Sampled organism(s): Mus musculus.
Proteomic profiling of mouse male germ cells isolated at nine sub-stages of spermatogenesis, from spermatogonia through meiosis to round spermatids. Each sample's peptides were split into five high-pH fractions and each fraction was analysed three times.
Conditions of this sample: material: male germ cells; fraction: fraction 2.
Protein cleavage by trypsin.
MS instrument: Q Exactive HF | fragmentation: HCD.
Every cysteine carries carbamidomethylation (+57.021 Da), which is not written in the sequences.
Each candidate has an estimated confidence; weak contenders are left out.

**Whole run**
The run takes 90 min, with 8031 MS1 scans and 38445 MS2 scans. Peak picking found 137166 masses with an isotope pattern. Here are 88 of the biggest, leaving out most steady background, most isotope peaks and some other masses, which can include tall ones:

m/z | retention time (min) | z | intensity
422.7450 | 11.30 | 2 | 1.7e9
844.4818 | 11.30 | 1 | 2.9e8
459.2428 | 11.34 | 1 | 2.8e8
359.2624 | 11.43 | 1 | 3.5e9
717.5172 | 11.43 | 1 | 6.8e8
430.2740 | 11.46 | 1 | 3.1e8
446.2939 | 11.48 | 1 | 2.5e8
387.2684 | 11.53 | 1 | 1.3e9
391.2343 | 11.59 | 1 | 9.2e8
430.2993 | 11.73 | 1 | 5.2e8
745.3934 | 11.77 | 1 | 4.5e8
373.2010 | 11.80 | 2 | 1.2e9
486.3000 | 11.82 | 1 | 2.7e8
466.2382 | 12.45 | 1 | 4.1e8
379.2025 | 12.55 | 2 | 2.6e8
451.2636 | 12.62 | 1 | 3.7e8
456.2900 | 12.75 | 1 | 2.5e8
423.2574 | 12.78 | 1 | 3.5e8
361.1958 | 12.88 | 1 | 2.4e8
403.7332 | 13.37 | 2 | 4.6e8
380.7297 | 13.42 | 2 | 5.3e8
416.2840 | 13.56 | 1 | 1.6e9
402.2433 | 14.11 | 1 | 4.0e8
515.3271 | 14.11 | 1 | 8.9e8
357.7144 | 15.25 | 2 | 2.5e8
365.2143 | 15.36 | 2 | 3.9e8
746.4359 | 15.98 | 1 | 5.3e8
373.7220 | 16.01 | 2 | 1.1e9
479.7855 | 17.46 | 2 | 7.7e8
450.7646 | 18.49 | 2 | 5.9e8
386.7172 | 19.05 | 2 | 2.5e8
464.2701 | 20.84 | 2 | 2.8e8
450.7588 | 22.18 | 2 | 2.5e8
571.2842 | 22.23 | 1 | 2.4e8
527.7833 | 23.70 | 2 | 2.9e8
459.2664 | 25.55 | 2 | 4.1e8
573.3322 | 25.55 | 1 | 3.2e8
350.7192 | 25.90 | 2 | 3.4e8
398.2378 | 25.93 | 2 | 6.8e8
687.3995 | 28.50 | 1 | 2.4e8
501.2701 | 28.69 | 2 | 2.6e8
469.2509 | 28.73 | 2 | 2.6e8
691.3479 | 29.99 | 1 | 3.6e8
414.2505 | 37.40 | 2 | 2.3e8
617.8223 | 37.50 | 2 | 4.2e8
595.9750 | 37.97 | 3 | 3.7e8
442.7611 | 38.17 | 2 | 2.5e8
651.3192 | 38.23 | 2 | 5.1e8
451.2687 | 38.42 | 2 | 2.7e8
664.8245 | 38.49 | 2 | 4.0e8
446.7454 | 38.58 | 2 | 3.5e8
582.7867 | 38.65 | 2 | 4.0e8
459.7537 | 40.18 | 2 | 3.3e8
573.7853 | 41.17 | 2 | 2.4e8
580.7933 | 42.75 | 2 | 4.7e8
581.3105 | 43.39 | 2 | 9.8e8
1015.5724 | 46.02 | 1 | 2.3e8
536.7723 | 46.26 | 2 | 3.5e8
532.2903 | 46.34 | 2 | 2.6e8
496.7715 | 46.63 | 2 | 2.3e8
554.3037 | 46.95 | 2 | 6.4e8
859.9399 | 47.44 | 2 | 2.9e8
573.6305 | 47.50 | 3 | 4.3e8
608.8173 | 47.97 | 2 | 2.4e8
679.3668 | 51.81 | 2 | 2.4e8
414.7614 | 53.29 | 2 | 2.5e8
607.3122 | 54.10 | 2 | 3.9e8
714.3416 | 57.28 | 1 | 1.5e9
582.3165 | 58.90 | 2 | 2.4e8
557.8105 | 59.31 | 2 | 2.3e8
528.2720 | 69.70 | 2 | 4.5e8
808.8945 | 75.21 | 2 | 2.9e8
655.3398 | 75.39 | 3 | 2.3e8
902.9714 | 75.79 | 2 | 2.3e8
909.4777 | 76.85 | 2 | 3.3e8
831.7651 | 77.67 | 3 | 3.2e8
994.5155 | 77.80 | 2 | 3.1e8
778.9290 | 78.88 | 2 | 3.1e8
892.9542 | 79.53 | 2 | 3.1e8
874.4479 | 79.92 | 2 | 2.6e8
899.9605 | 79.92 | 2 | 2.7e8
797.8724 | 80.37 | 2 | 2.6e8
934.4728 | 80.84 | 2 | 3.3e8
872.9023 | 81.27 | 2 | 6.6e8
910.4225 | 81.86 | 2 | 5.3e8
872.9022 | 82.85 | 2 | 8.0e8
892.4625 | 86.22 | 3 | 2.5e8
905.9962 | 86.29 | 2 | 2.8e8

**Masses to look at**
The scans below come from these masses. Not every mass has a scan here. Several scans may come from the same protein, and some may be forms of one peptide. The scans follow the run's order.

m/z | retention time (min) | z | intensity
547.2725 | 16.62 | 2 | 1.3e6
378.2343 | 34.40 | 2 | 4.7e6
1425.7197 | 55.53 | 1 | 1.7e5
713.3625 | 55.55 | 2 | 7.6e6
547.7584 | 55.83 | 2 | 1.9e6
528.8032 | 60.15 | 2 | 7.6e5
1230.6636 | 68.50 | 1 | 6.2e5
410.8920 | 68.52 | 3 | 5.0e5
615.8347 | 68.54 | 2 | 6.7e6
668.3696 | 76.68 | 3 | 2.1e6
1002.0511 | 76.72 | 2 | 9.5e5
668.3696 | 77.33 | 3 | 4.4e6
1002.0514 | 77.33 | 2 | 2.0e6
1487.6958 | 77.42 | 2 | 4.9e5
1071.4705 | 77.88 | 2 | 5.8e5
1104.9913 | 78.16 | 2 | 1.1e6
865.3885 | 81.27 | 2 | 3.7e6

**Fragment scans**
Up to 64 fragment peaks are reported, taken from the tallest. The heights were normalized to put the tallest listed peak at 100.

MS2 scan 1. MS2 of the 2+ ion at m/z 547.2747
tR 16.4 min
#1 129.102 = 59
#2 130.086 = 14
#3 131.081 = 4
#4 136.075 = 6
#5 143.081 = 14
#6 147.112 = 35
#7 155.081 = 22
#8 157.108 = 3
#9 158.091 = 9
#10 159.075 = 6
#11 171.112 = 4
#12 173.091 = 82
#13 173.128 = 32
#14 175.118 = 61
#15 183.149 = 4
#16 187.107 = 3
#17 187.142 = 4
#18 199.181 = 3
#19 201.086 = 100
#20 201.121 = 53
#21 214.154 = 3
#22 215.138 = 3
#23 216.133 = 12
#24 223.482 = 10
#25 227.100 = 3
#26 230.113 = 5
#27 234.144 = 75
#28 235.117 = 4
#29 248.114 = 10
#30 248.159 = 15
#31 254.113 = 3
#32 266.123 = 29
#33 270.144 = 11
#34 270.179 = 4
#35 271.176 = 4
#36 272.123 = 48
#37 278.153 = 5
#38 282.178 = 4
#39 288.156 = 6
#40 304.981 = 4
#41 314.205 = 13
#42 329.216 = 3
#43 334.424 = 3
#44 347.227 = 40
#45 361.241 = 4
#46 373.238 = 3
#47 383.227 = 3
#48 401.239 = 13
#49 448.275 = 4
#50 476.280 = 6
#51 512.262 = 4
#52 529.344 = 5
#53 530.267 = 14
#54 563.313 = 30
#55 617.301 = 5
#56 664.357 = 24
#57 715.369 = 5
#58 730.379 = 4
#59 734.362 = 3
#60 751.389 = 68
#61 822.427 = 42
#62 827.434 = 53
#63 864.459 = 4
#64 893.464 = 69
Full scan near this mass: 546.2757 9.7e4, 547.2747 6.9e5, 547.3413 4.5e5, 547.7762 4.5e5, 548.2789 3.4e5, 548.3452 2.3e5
Peak identities: 175.12 is y1 | 476.28 is y4 | 563.31 is y5 | 664.36 is y6 | 751.39 is y7 | 822.43 is y8 | 893.46 is y9 | 201.09 is b2 | 272.12 is b3 | 157.11 is y1-H2O | 158.09 is y1-NH3 | 271.18 is y2-NH3 | 734.36 is y7-NH3 | 254.11 is b3-H2O | 173.09 is a2 | 131.08 is internal-AS-CO | 143.08 is internal-AA | 159.08 is internal-AS | 187.14 is internal-TL-CO | 215.14 is internal-TL | 230.11 is internal-AAS
Interpretation: AEAASTSSTLR
Match probability: 0.99
Could also be: none

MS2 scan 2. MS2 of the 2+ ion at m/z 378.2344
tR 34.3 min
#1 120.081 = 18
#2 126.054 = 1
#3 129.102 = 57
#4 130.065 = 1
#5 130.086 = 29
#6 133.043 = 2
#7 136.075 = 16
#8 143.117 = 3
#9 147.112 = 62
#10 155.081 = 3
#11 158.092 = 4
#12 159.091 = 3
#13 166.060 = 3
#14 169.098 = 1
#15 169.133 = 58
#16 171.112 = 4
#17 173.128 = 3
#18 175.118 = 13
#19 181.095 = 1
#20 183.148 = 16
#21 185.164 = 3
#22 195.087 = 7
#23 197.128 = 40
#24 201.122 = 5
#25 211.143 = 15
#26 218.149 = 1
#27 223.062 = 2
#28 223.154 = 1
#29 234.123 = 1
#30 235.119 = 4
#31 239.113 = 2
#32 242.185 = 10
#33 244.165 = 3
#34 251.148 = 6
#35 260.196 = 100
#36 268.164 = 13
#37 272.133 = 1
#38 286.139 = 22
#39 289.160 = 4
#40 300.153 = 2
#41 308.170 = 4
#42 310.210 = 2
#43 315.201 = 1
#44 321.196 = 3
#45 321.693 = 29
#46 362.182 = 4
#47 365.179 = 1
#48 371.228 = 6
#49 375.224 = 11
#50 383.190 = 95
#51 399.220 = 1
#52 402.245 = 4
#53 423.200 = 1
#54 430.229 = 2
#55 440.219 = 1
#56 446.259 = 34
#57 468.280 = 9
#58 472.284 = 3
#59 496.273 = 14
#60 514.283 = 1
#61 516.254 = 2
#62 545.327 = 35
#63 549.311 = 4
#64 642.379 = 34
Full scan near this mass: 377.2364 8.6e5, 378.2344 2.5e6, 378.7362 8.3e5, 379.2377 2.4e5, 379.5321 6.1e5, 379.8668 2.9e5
Peak identities: 147.11 is y1 | 260.20 is y2 | 375.22 is y3 | 446.26 is y4 | 545.33 is y5 | 642.38 is y6 | 321.69 is y6++ | 211.14 is b2 | 310.21 is b3 | 496.27 is b5 | 129.10 is y1-H2O | 130.09 is y1-NH3 | 242.19 is y2-H2O | 183.15 is a2 | 468.28 is a5 | 143.12 is internal-VA-CO | 169.13 is internal-PV-CO | 171.11 is internal-VA | 197.13 is internal-PV | 268.16 is internal-PVA | 286.14 is internal-VAD | 300.15 is internal-ADI | 383.19 is internal-PVAD | 399.22 is internal-VADI
Interpretation: IPVADIK
Match probability: 0.60
Could also be: LPVADIK (prob. 0.35)
The I/L forms fit the peaks equally well.

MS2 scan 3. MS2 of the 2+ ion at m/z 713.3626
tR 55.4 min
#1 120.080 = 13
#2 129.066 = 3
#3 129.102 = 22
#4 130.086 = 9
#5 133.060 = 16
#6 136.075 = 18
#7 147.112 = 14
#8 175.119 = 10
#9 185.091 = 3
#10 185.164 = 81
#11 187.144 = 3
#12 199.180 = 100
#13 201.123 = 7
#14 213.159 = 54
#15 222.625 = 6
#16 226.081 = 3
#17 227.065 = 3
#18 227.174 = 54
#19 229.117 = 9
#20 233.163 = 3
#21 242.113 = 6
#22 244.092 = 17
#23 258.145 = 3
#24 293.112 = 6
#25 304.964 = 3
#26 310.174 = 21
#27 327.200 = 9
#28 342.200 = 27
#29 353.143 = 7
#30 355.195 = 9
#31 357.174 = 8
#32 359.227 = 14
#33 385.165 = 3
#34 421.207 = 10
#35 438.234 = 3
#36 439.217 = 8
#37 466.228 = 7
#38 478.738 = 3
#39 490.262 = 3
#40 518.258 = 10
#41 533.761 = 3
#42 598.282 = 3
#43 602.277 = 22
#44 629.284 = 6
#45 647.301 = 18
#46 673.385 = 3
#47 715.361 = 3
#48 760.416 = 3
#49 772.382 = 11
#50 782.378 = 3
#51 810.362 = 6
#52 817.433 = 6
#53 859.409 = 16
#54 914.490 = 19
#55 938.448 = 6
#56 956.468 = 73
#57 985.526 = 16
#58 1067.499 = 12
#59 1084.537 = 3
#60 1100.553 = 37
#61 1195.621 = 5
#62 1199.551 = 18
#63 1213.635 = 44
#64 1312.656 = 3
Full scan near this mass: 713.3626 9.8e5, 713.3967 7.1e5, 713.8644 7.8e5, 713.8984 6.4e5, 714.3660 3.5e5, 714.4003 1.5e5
Peak identities: 147.11 is y1 | 310.17 is y2 | 439.22 is y3 | 602.28 is y4 | 715.36 is y5 | 772.38 is y6 | 859.41 is y7 | 956.47 is y8 | 478.74 is y8++ | 1199.55 is y10 | 227.17 is b2 | 342.20 is b3 | 129.10 is y1-H2O | 130.09 is y1-NH3 | 421.21 is y3-H2O | 938.45 is y8-H2O | 1067.50 is y9-NH3 | 533.76 is y9-H2O++ | 199.18 is a2 | 185.09 is internal-PS | 201.12 is internal-LD-CO | 229.12 is internal-LD | 242.11 is internal-PSG | 244.09 is internal-DQ | 258.15 is internal-SGL | 293.11 is internal-YE | 355.20 is internal-PSGL | 357.17 is internal-LDQ | 518.26 is internal-PSGLY | 647.30 is internal-PSGLYE | 136.08 is imm. Y
Interpretation: LLDQPSGLYEYK
Match probability: 0.99
Could also be: none

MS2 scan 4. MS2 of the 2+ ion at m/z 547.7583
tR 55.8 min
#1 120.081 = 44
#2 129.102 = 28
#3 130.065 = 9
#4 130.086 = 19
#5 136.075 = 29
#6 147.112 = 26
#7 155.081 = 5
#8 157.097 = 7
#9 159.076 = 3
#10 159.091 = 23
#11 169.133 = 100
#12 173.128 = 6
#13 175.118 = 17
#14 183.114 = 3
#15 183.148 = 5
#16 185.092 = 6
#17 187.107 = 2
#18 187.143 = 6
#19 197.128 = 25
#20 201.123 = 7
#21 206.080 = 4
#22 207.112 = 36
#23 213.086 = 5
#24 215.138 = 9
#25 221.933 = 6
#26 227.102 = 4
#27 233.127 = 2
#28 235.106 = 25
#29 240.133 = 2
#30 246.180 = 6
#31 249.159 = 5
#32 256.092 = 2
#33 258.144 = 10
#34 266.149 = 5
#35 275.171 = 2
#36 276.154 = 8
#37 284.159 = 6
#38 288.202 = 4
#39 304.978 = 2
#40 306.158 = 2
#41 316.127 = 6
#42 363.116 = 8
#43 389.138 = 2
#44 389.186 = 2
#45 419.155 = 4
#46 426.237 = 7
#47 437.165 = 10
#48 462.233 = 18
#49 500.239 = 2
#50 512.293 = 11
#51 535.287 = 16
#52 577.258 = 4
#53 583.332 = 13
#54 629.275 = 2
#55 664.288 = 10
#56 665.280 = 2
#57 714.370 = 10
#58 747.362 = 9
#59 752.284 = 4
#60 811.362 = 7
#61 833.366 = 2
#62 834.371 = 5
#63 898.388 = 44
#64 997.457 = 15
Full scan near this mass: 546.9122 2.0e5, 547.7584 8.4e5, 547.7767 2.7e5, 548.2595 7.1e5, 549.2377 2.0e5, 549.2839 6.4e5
Peak identities: 147.11 is y1 | 276.15 is y2 | 462.23 is y3 | 577.26 is y4 | 664.29 is y5 | 811.36 is y6 | 898.39 is y7 | 997.46 is y8 | 197.13 is b2 | 284.16 is b3 | 129.10 is y1-H2O | 130.09 is y1-NH3 | 258.14 is y2-H2O | 266.15 is b3-H2O | 169.13 is a2 | 187.11 is internal-VS | 207.11 is internal-SF-CO | 235.11 is internal-SF | 316.13 is internal-WE | 437.17 is internal-SFSD | 120.08 is imm. F | 159.09 is imm. W
Interpretation: PVSFSDWEK
Match probability: 0.99
Could also be: none

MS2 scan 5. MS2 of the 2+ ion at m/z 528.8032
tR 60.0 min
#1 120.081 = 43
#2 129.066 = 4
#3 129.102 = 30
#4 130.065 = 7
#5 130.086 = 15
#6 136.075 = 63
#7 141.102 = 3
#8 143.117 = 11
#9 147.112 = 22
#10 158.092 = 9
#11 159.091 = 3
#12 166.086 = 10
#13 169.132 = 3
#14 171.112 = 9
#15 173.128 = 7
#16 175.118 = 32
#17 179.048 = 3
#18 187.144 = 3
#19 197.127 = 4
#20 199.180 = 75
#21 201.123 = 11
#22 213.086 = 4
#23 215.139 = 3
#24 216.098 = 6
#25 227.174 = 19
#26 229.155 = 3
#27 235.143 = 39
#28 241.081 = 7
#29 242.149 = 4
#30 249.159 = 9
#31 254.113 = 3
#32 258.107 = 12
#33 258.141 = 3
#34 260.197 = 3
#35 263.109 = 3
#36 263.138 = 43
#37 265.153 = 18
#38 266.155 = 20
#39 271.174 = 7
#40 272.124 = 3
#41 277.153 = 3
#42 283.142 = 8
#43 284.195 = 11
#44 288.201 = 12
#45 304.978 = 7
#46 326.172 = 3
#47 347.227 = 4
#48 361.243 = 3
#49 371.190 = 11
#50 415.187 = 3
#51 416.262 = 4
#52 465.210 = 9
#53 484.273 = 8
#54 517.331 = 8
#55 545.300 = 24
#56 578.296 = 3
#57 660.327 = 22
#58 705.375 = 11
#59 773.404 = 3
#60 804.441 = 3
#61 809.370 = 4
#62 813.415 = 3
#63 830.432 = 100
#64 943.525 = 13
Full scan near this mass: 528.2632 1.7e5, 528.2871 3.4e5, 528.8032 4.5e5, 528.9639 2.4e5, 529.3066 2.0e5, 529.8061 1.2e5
Peak identities: 175.12 is y1 | 288.20 is y2 | 416.26 is y3 | 545.30 is y4 | 660.33 is y5 | 773.40 is y6 | 830.43 is y7 | 227.17 is b2 | 284.20 is b3 | 158.09 is y1-NH3 | 271.17 is y2-NH3 | 199.18 is a2 | 371.19 is internal-EQL
Interpretation: LLGLDEQLR
Match probability: 0.99
Could also be: none
Probably co-isolated: ILQELPSVSQETLK (3+, m/z 528.96): 147.11 is y1 | 260.20 is y2 | 361.24 is y3 | 484.27 is b4 | 705.38 is y6 | 804.44 is y7

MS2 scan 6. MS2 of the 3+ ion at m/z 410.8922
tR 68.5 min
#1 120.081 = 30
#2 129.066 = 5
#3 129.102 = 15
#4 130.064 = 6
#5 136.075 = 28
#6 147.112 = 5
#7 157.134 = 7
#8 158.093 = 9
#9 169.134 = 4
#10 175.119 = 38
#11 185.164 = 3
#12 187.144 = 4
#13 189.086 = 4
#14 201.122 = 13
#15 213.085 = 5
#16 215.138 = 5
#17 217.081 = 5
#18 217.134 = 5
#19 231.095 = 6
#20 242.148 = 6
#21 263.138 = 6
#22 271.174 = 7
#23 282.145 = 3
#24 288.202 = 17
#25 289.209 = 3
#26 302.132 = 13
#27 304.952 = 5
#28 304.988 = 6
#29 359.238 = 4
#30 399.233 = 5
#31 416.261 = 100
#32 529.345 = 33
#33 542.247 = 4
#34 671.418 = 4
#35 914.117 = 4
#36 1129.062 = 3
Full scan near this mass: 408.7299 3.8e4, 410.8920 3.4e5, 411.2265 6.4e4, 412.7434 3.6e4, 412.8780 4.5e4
Peak identities: 175.12 is y1 | 288.20 is y2 | 359.24 is y3 | 416.26 is y4 | 529.35 is y5 | 671.42 is y7 | 217.08 is b2 | 158.09 is y1-NH3 | 271.17 is y2-NH3 | 399.23 is y4-NH3 | 542.25 is b5-H2O | 189.09 is a2 | 129.07 is internal-GA | 187.14 is internal-IT-CO | 213.09 is internal-TE-H2O | 215.14 is internal-IT | 231.10 is internal-TE | 242.15 is internal-ALG | 302.13 is internal-TEA
Interpretation: TDITEAALGALR
Match probability: 0.99
Could also be: none

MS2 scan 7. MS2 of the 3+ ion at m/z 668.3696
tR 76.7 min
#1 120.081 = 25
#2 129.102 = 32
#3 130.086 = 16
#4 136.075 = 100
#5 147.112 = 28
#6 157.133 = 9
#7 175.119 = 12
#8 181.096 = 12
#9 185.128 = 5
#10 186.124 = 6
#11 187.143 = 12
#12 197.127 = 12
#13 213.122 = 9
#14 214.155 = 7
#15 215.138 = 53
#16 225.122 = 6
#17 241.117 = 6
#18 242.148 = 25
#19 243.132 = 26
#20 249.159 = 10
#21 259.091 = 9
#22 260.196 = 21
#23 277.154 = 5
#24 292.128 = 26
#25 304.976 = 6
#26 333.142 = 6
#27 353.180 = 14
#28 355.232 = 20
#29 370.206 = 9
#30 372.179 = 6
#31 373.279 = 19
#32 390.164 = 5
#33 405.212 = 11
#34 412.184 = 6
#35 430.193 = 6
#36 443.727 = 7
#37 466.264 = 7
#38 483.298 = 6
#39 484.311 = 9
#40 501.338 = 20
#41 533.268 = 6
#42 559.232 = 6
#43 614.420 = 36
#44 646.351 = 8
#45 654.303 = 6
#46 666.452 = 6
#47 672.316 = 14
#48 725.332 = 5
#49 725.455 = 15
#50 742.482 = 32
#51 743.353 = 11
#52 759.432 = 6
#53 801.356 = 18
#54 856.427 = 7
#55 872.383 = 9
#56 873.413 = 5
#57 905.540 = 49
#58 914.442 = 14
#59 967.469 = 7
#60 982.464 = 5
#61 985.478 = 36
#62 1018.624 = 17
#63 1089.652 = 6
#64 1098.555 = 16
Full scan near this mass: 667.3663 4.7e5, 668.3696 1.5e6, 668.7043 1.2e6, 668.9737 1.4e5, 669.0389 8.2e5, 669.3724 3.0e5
Peak identities: 147.11 is y1 | 260.20 is y2 | 373.28 is y3 | 187.14 is y3++ | 501.34 is y4 | 614.42 is y5 | 742.48 is y6 | 905.54 is y7 | 1018.62 is y8 | 1089.65 is y9 | 243.13 is b2 | 672.32 is b6 | 801.36 is b7 | 914.44 is b8 | 985.48 is b9 | 1098.56 is b10 | 129.10 is y1-H2O | 130.09 is y1-NH3 | 484.31 is y4-NH3 | 725.46 is y6-NH3 | 225.12 is b2-H2O | 654.30 is b6-H2O | 967.47 is b9-H2O | 215.14 is a2 | 157.13 is internal-LA-CO | 185.13 is internal-LA | 186.12 is internal-GK | 214.16 is internal-QI-CO | 242.15 is internal-QI | 249.16 is internal-LY-CO | 259.09 is internal-EE | 277.15 is internal-LY | 292.13 is internal-YQ | 355.23 is internal-IQL | 370.21 is internal-QIQ | 405.21 is internal-LYQ | 430.19 is internal-EN(+0.98)GK | 533.27 is internal-YQIQ | 136.08 is imm. Y
Interpretation: LEN(+0.98)GKEELALYQIQLLK
Match probability: 0.95
Could also be: none

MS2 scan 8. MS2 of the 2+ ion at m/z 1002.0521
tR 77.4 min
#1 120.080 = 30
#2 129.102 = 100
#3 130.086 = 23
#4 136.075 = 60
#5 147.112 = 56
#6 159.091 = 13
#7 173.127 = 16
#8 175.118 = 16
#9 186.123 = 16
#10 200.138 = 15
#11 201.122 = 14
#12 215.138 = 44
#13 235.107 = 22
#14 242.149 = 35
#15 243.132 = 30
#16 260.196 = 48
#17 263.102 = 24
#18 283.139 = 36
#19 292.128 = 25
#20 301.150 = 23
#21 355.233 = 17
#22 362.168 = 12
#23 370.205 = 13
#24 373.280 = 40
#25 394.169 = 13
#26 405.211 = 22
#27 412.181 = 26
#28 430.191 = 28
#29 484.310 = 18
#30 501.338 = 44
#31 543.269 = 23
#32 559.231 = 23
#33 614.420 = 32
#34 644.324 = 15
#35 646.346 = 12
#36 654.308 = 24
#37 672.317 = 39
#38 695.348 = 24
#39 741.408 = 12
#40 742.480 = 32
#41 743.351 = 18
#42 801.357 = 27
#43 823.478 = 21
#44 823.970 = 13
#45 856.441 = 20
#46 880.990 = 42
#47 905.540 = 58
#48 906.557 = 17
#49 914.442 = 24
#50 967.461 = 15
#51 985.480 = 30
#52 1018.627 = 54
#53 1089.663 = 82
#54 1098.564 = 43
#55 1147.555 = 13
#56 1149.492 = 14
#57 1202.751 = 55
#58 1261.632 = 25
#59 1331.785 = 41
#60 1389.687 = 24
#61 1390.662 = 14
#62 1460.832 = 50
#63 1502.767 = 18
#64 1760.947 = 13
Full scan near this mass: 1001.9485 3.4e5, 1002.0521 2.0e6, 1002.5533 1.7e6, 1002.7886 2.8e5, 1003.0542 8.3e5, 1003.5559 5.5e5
Same neutral mass as scan 7, at another charge. The peaks in common include that scan's y2, y3, y4, y5, y6, y7, y8 and y9.
Peak identities: 147.11 is y1 | 260.20 is y2 | 373.28 is y3 | 501.34 is y4 | 614.42 is y5 | 742.48 is y6 | 905.54 is y7 | 1018.63 is y8 | 1089.66 is y9 | 1202.75 is y10 | 1331.79 is y11 | 1460.83 is y12 | 823.48 is y14++ | 880.99 is y15++ | 243.13 is b2 | 543.27 is b5 | 672.32 is b6 | 801.36 is b7 | 914.44 is b8 | 985.48 is b9 | 1098.56 is b10 | 1261.63 is b11 | 1389.69 is b12 | 695.35 is b12++ | 1502.77 is b13 | 129.10 is y1-H2O | 130.09 is y1-NH3 | 484.31 is y4-NH3 | 654.31 is b6-H2O | 967.46 is b9-H2O | 215.14 is a2 | 644.32 is a6 | 186.12 is internal-GK | 242.15 is internal-QI | 292.13 is internal-YQ | 301.15 is internal-N(+0.98)GK | 355.23 is internal-IQL | 370.21 is internal-QIQ | 405.21 is internal-LYQ | 430.19 is internal-EN(+0.98)GK | 136.08 is imm. Y
Interpretation: LEN(+0.98)GKEELALYQIQLLK
Match probability: 0.98
Could also be: none

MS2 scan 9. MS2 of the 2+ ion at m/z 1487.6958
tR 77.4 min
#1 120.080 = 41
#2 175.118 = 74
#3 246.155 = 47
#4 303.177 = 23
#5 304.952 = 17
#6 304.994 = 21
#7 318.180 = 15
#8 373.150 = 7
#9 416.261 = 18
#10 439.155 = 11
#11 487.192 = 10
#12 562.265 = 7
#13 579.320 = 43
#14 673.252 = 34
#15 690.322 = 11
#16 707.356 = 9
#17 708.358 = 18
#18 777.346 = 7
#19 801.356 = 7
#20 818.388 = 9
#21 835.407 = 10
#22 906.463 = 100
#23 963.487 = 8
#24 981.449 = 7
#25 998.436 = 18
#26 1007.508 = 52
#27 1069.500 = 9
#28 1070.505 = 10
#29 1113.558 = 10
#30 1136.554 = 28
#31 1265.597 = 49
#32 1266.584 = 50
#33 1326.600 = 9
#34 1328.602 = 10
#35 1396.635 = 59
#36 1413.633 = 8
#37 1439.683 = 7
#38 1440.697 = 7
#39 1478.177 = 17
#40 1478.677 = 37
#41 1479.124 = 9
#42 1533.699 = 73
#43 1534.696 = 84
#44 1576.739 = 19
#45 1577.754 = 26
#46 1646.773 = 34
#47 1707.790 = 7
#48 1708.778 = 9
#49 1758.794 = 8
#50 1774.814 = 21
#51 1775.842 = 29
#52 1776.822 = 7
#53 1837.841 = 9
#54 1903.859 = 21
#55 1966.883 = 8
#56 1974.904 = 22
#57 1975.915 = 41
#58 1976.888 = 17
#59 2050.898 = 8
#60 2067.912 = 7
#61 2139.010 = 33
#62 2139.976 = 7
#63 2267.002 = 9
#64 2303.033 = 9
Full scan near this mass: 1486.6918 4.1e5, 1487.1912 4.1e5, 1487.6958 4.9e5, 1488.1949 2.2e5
Peak identities: 175.12 is y1 | 303.18 is y2 | 416.26 is y3 | 579.32 is y4 | 708.36 is y5 | 906.46 is y7 | 1007.51 is y8 | 1136.55 is y9 | 1265.60 is y10 | 1396.64 is y11 | 1533.70 is y12 | 1646.77 is y13 | 1774.81 is y14 | 1903.86 is y15 | 1974.90 is y16 | 318.18 is b3 | 707.36 is b6 | 835.41 is b7 | 1069.50 is b9 | 1326.60 is b11 | 1439.68 is b12 | 1576.74 is b13 | 1707.79 is b14 | 562.27 is b5-NH3 | 690.32 is b6-NH3 | 818.39 is b7-NH3 | 981.45 is b8-NH3 | 1478.18 is parent-NH3++ | 120.08 is imm. F | 1070.51 is b9 iso1 | 1440.70 is b12 iso1 | 1478.68 is parent-NH3++ iso1 | 1534.70 is y12 iso1 | 1577.75 is b13 iso1 | 1975.92 is y16 iso1
Interpretation: IGFFNQQYAEQLHMEETPTEYLQR at M+2
Match probability: 0.99
Could also be: none

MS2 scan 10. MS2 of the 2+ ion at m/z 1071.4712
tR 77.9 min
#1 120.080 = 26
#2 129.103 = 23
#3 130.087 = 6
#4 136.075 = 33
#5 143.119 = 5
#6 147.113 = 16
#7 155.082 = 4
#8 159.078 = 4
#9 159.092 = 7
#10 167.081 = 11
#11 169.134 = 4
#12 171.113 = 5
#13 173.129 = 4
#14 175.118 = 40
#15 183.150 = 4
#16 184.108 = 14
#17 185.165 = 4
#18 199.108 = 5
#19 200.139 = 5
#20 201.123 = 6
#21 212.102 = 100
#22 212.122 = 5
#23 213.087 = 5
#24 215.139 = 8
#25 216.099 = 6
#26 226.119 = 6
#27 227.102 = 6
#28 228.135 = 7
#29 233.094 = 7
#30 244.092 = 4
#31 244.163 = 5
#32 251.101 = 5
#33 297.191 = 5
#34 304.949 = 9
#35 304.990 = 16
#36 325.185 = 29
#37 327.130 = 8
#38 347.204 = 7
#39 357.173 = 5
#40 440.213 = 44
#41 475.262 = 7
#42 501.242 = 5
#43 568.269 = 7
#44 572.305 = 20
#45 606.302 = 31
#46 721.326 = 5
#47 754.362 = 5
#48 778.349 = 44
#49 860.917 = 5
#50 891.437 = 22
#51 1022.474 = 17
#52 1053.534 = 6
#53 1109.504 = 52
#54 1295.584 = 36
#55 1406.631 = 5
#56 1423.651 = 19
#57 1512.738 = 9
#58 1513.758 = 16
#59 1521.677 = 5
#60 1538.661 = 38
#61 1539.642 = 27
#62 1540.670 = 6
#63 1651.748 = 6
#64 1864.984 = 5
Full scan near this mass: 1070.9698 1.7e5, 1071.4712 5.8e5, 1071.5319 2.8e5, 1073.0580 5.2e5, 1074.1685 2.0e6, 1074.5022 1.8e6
Peak identities: 175.12 is y1 | 347.20 is y3 | 475.26 is y4 | 606.30 is y5 | 721.33 is y6 | 778.35 is y7 | 891.44 is y8 | 1022.47 is y9 | 1109.50 is y10 | 1295.58 is y11 | 1423.65 is y12 | 1538.66 is y13 | 1651.75 is y14 | 1406.63 is y12-NH3 | 251.10 is a2 | 143.12 is internal-LG-CO | 171.11 is internal-LG | 184.11 is internal-PN-CO | 200.14 is internal-NI-CO | 212.10 is internal-PN | 213.09 is internal-DP | 216.10 is internal-DQ-CO | 228.14 is internal-NI | 244.09 is internal-DQ | 325.19 is internal-PNI | 327.13 is internal-DPN | 440.21 is internal-DPNI | 568.27 is internal-PNIDQ | 136.08 is imm. Y | 159.09 is imm. W
Interpretation: YDPNIDQWSMLGDMQTAR at M+1
Match probability: 0.99
Could also be: none

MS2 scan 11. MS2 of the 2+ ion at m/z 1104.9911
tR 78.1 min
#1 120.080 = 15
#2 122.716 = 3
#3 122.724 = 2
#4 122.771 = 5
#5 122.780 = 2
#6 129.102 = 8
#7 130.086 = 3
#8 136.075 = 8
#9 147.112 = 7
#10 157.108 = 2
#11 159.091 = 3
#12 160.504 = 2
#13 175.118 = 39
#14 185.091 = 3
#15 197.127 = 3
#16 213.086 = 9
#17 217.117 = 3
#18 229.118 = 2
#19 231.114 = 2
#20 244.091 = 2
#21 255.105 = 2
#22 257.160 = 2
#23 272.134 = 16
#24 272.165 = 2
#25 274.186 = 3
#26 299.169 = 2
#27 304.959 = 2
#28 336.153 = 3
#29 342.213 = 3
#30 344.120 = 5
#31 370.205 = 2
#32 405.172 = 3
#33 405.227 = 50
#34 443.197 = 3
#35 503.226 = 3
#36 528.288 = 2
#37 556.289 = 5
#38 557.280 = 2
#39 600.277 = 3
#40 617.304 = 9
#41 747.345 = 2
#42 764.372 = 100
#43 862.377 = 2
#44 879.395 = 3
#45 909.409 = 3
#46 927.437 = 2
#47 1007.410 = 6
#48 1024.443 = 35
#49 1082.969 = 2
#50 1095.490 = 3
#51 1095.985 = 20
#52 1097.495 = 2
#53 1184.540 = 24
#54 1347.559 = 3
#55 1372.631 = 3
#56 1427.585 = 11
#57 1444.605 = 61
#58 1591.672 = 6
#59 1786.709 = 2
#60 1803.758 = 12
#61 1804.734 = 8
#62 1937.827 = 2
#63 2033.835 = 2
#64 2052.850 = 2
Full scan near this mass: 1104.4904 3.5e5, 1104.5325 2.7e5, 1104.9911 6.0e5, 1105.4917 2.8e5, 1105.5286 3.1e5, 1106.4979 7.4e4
Peak identities: 175.12 is y1 | 274.19 is y2 | 405.23 is y3 | 617.30 is y5 | 764.37 is y6 | 879.40 is y7 | 1097.50 is y9 | 1184.54 is y10 | 272.13 is b2 | 909.41 is b7 | 1024.44 is b8 | 1444.61 is b12 | 1591.67 is b13 | 1803.76 is b15 | 157.11 is y1-H2O | 257.16 is y2-NH3 | 600.28 is y5-NH3 | 747.35 is y6-NH3 | 862.38 is y7-NH3 | 255.11 is b2-NH3 | 503.23 is b4-NH3 | 1007.41 is b8-NH3 | 1427.59 is b12-NH3 | 1095.49 is parent-H2O++ | 1095.99 is parent-NH3++ | 185.09 is internal-PD-CO | 213.09 is internal-PD | 231.11 is internal-MV | 244.09 is internal-QD | 443.20 is internal-PDMV | 120.08 is imm. F
Interpretation: RDFTFNQDSFADFPDMVR at M+1
Match probability: 0.99
Could also be: none

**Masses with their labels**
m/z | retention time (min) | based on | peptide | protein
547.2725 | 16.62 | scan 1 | AEAASTSSTLR | Gtf2f1
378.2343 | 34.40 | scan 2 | IPVADIK (I or L uncertain) | Elmo1 (or a close relative)
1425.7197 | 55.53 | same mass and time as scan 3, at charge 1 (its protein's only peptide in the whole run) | LLDQPSGLYEYK | Pctp (rests on one peptide)
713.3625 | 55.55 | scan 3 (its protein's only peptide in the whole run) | LLDQPSGLYEYK | Pctp (rests on one peptide)
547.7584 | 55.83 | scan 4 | PVSFSDWEK | Fdxr
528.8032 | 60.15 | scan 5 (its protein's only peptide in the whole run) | LLGLDEQLR | Itprid2 (rests on one peptide)
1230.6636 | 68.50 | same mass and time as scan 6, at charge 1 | TDITEAALGALR | Fdxr
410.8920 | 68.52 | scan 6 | TDITEAALGALR | Fdxr
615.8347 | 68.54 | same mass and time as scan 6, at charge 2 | TDITEAALGALR | Fdxr
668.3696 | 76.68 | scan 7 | LEN(+0.98)GKEELALYQIQLLK | Coasy
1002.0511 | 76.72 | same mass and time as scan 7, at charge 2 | LEN(+0.98)GKEELALYQIQLLK | Coasy
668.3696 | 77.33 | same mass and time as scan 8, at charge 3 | LEN(+0.98)GKEELALYQIQLLK | Coasy
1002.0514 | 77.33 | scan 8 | LEN(+0.98)GKEELALYQIQLLK | Coasy
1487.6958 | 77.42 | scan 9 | IGFFNQQYAEQLHMEETPTEYLQR at M+2 | Abcf1
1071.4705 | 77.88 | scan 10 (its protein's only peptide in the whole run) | YDPNIDQWSMLGDMQTAR at M+1 | Klhl12 (rests on one peptide)
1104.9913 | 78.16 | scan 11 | RDFTFNQDSFADFPDMVR at M+1 | Gaa
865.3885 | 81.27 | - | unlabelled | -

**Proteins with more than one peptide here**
- Scans 4 and 6: 2 peptides of NADPH:adrenodoxin oxidoreductase, mitochondrial (Fdxr, Q61578). These scans cover residues 208-219 and 455-463 of its 494 residues.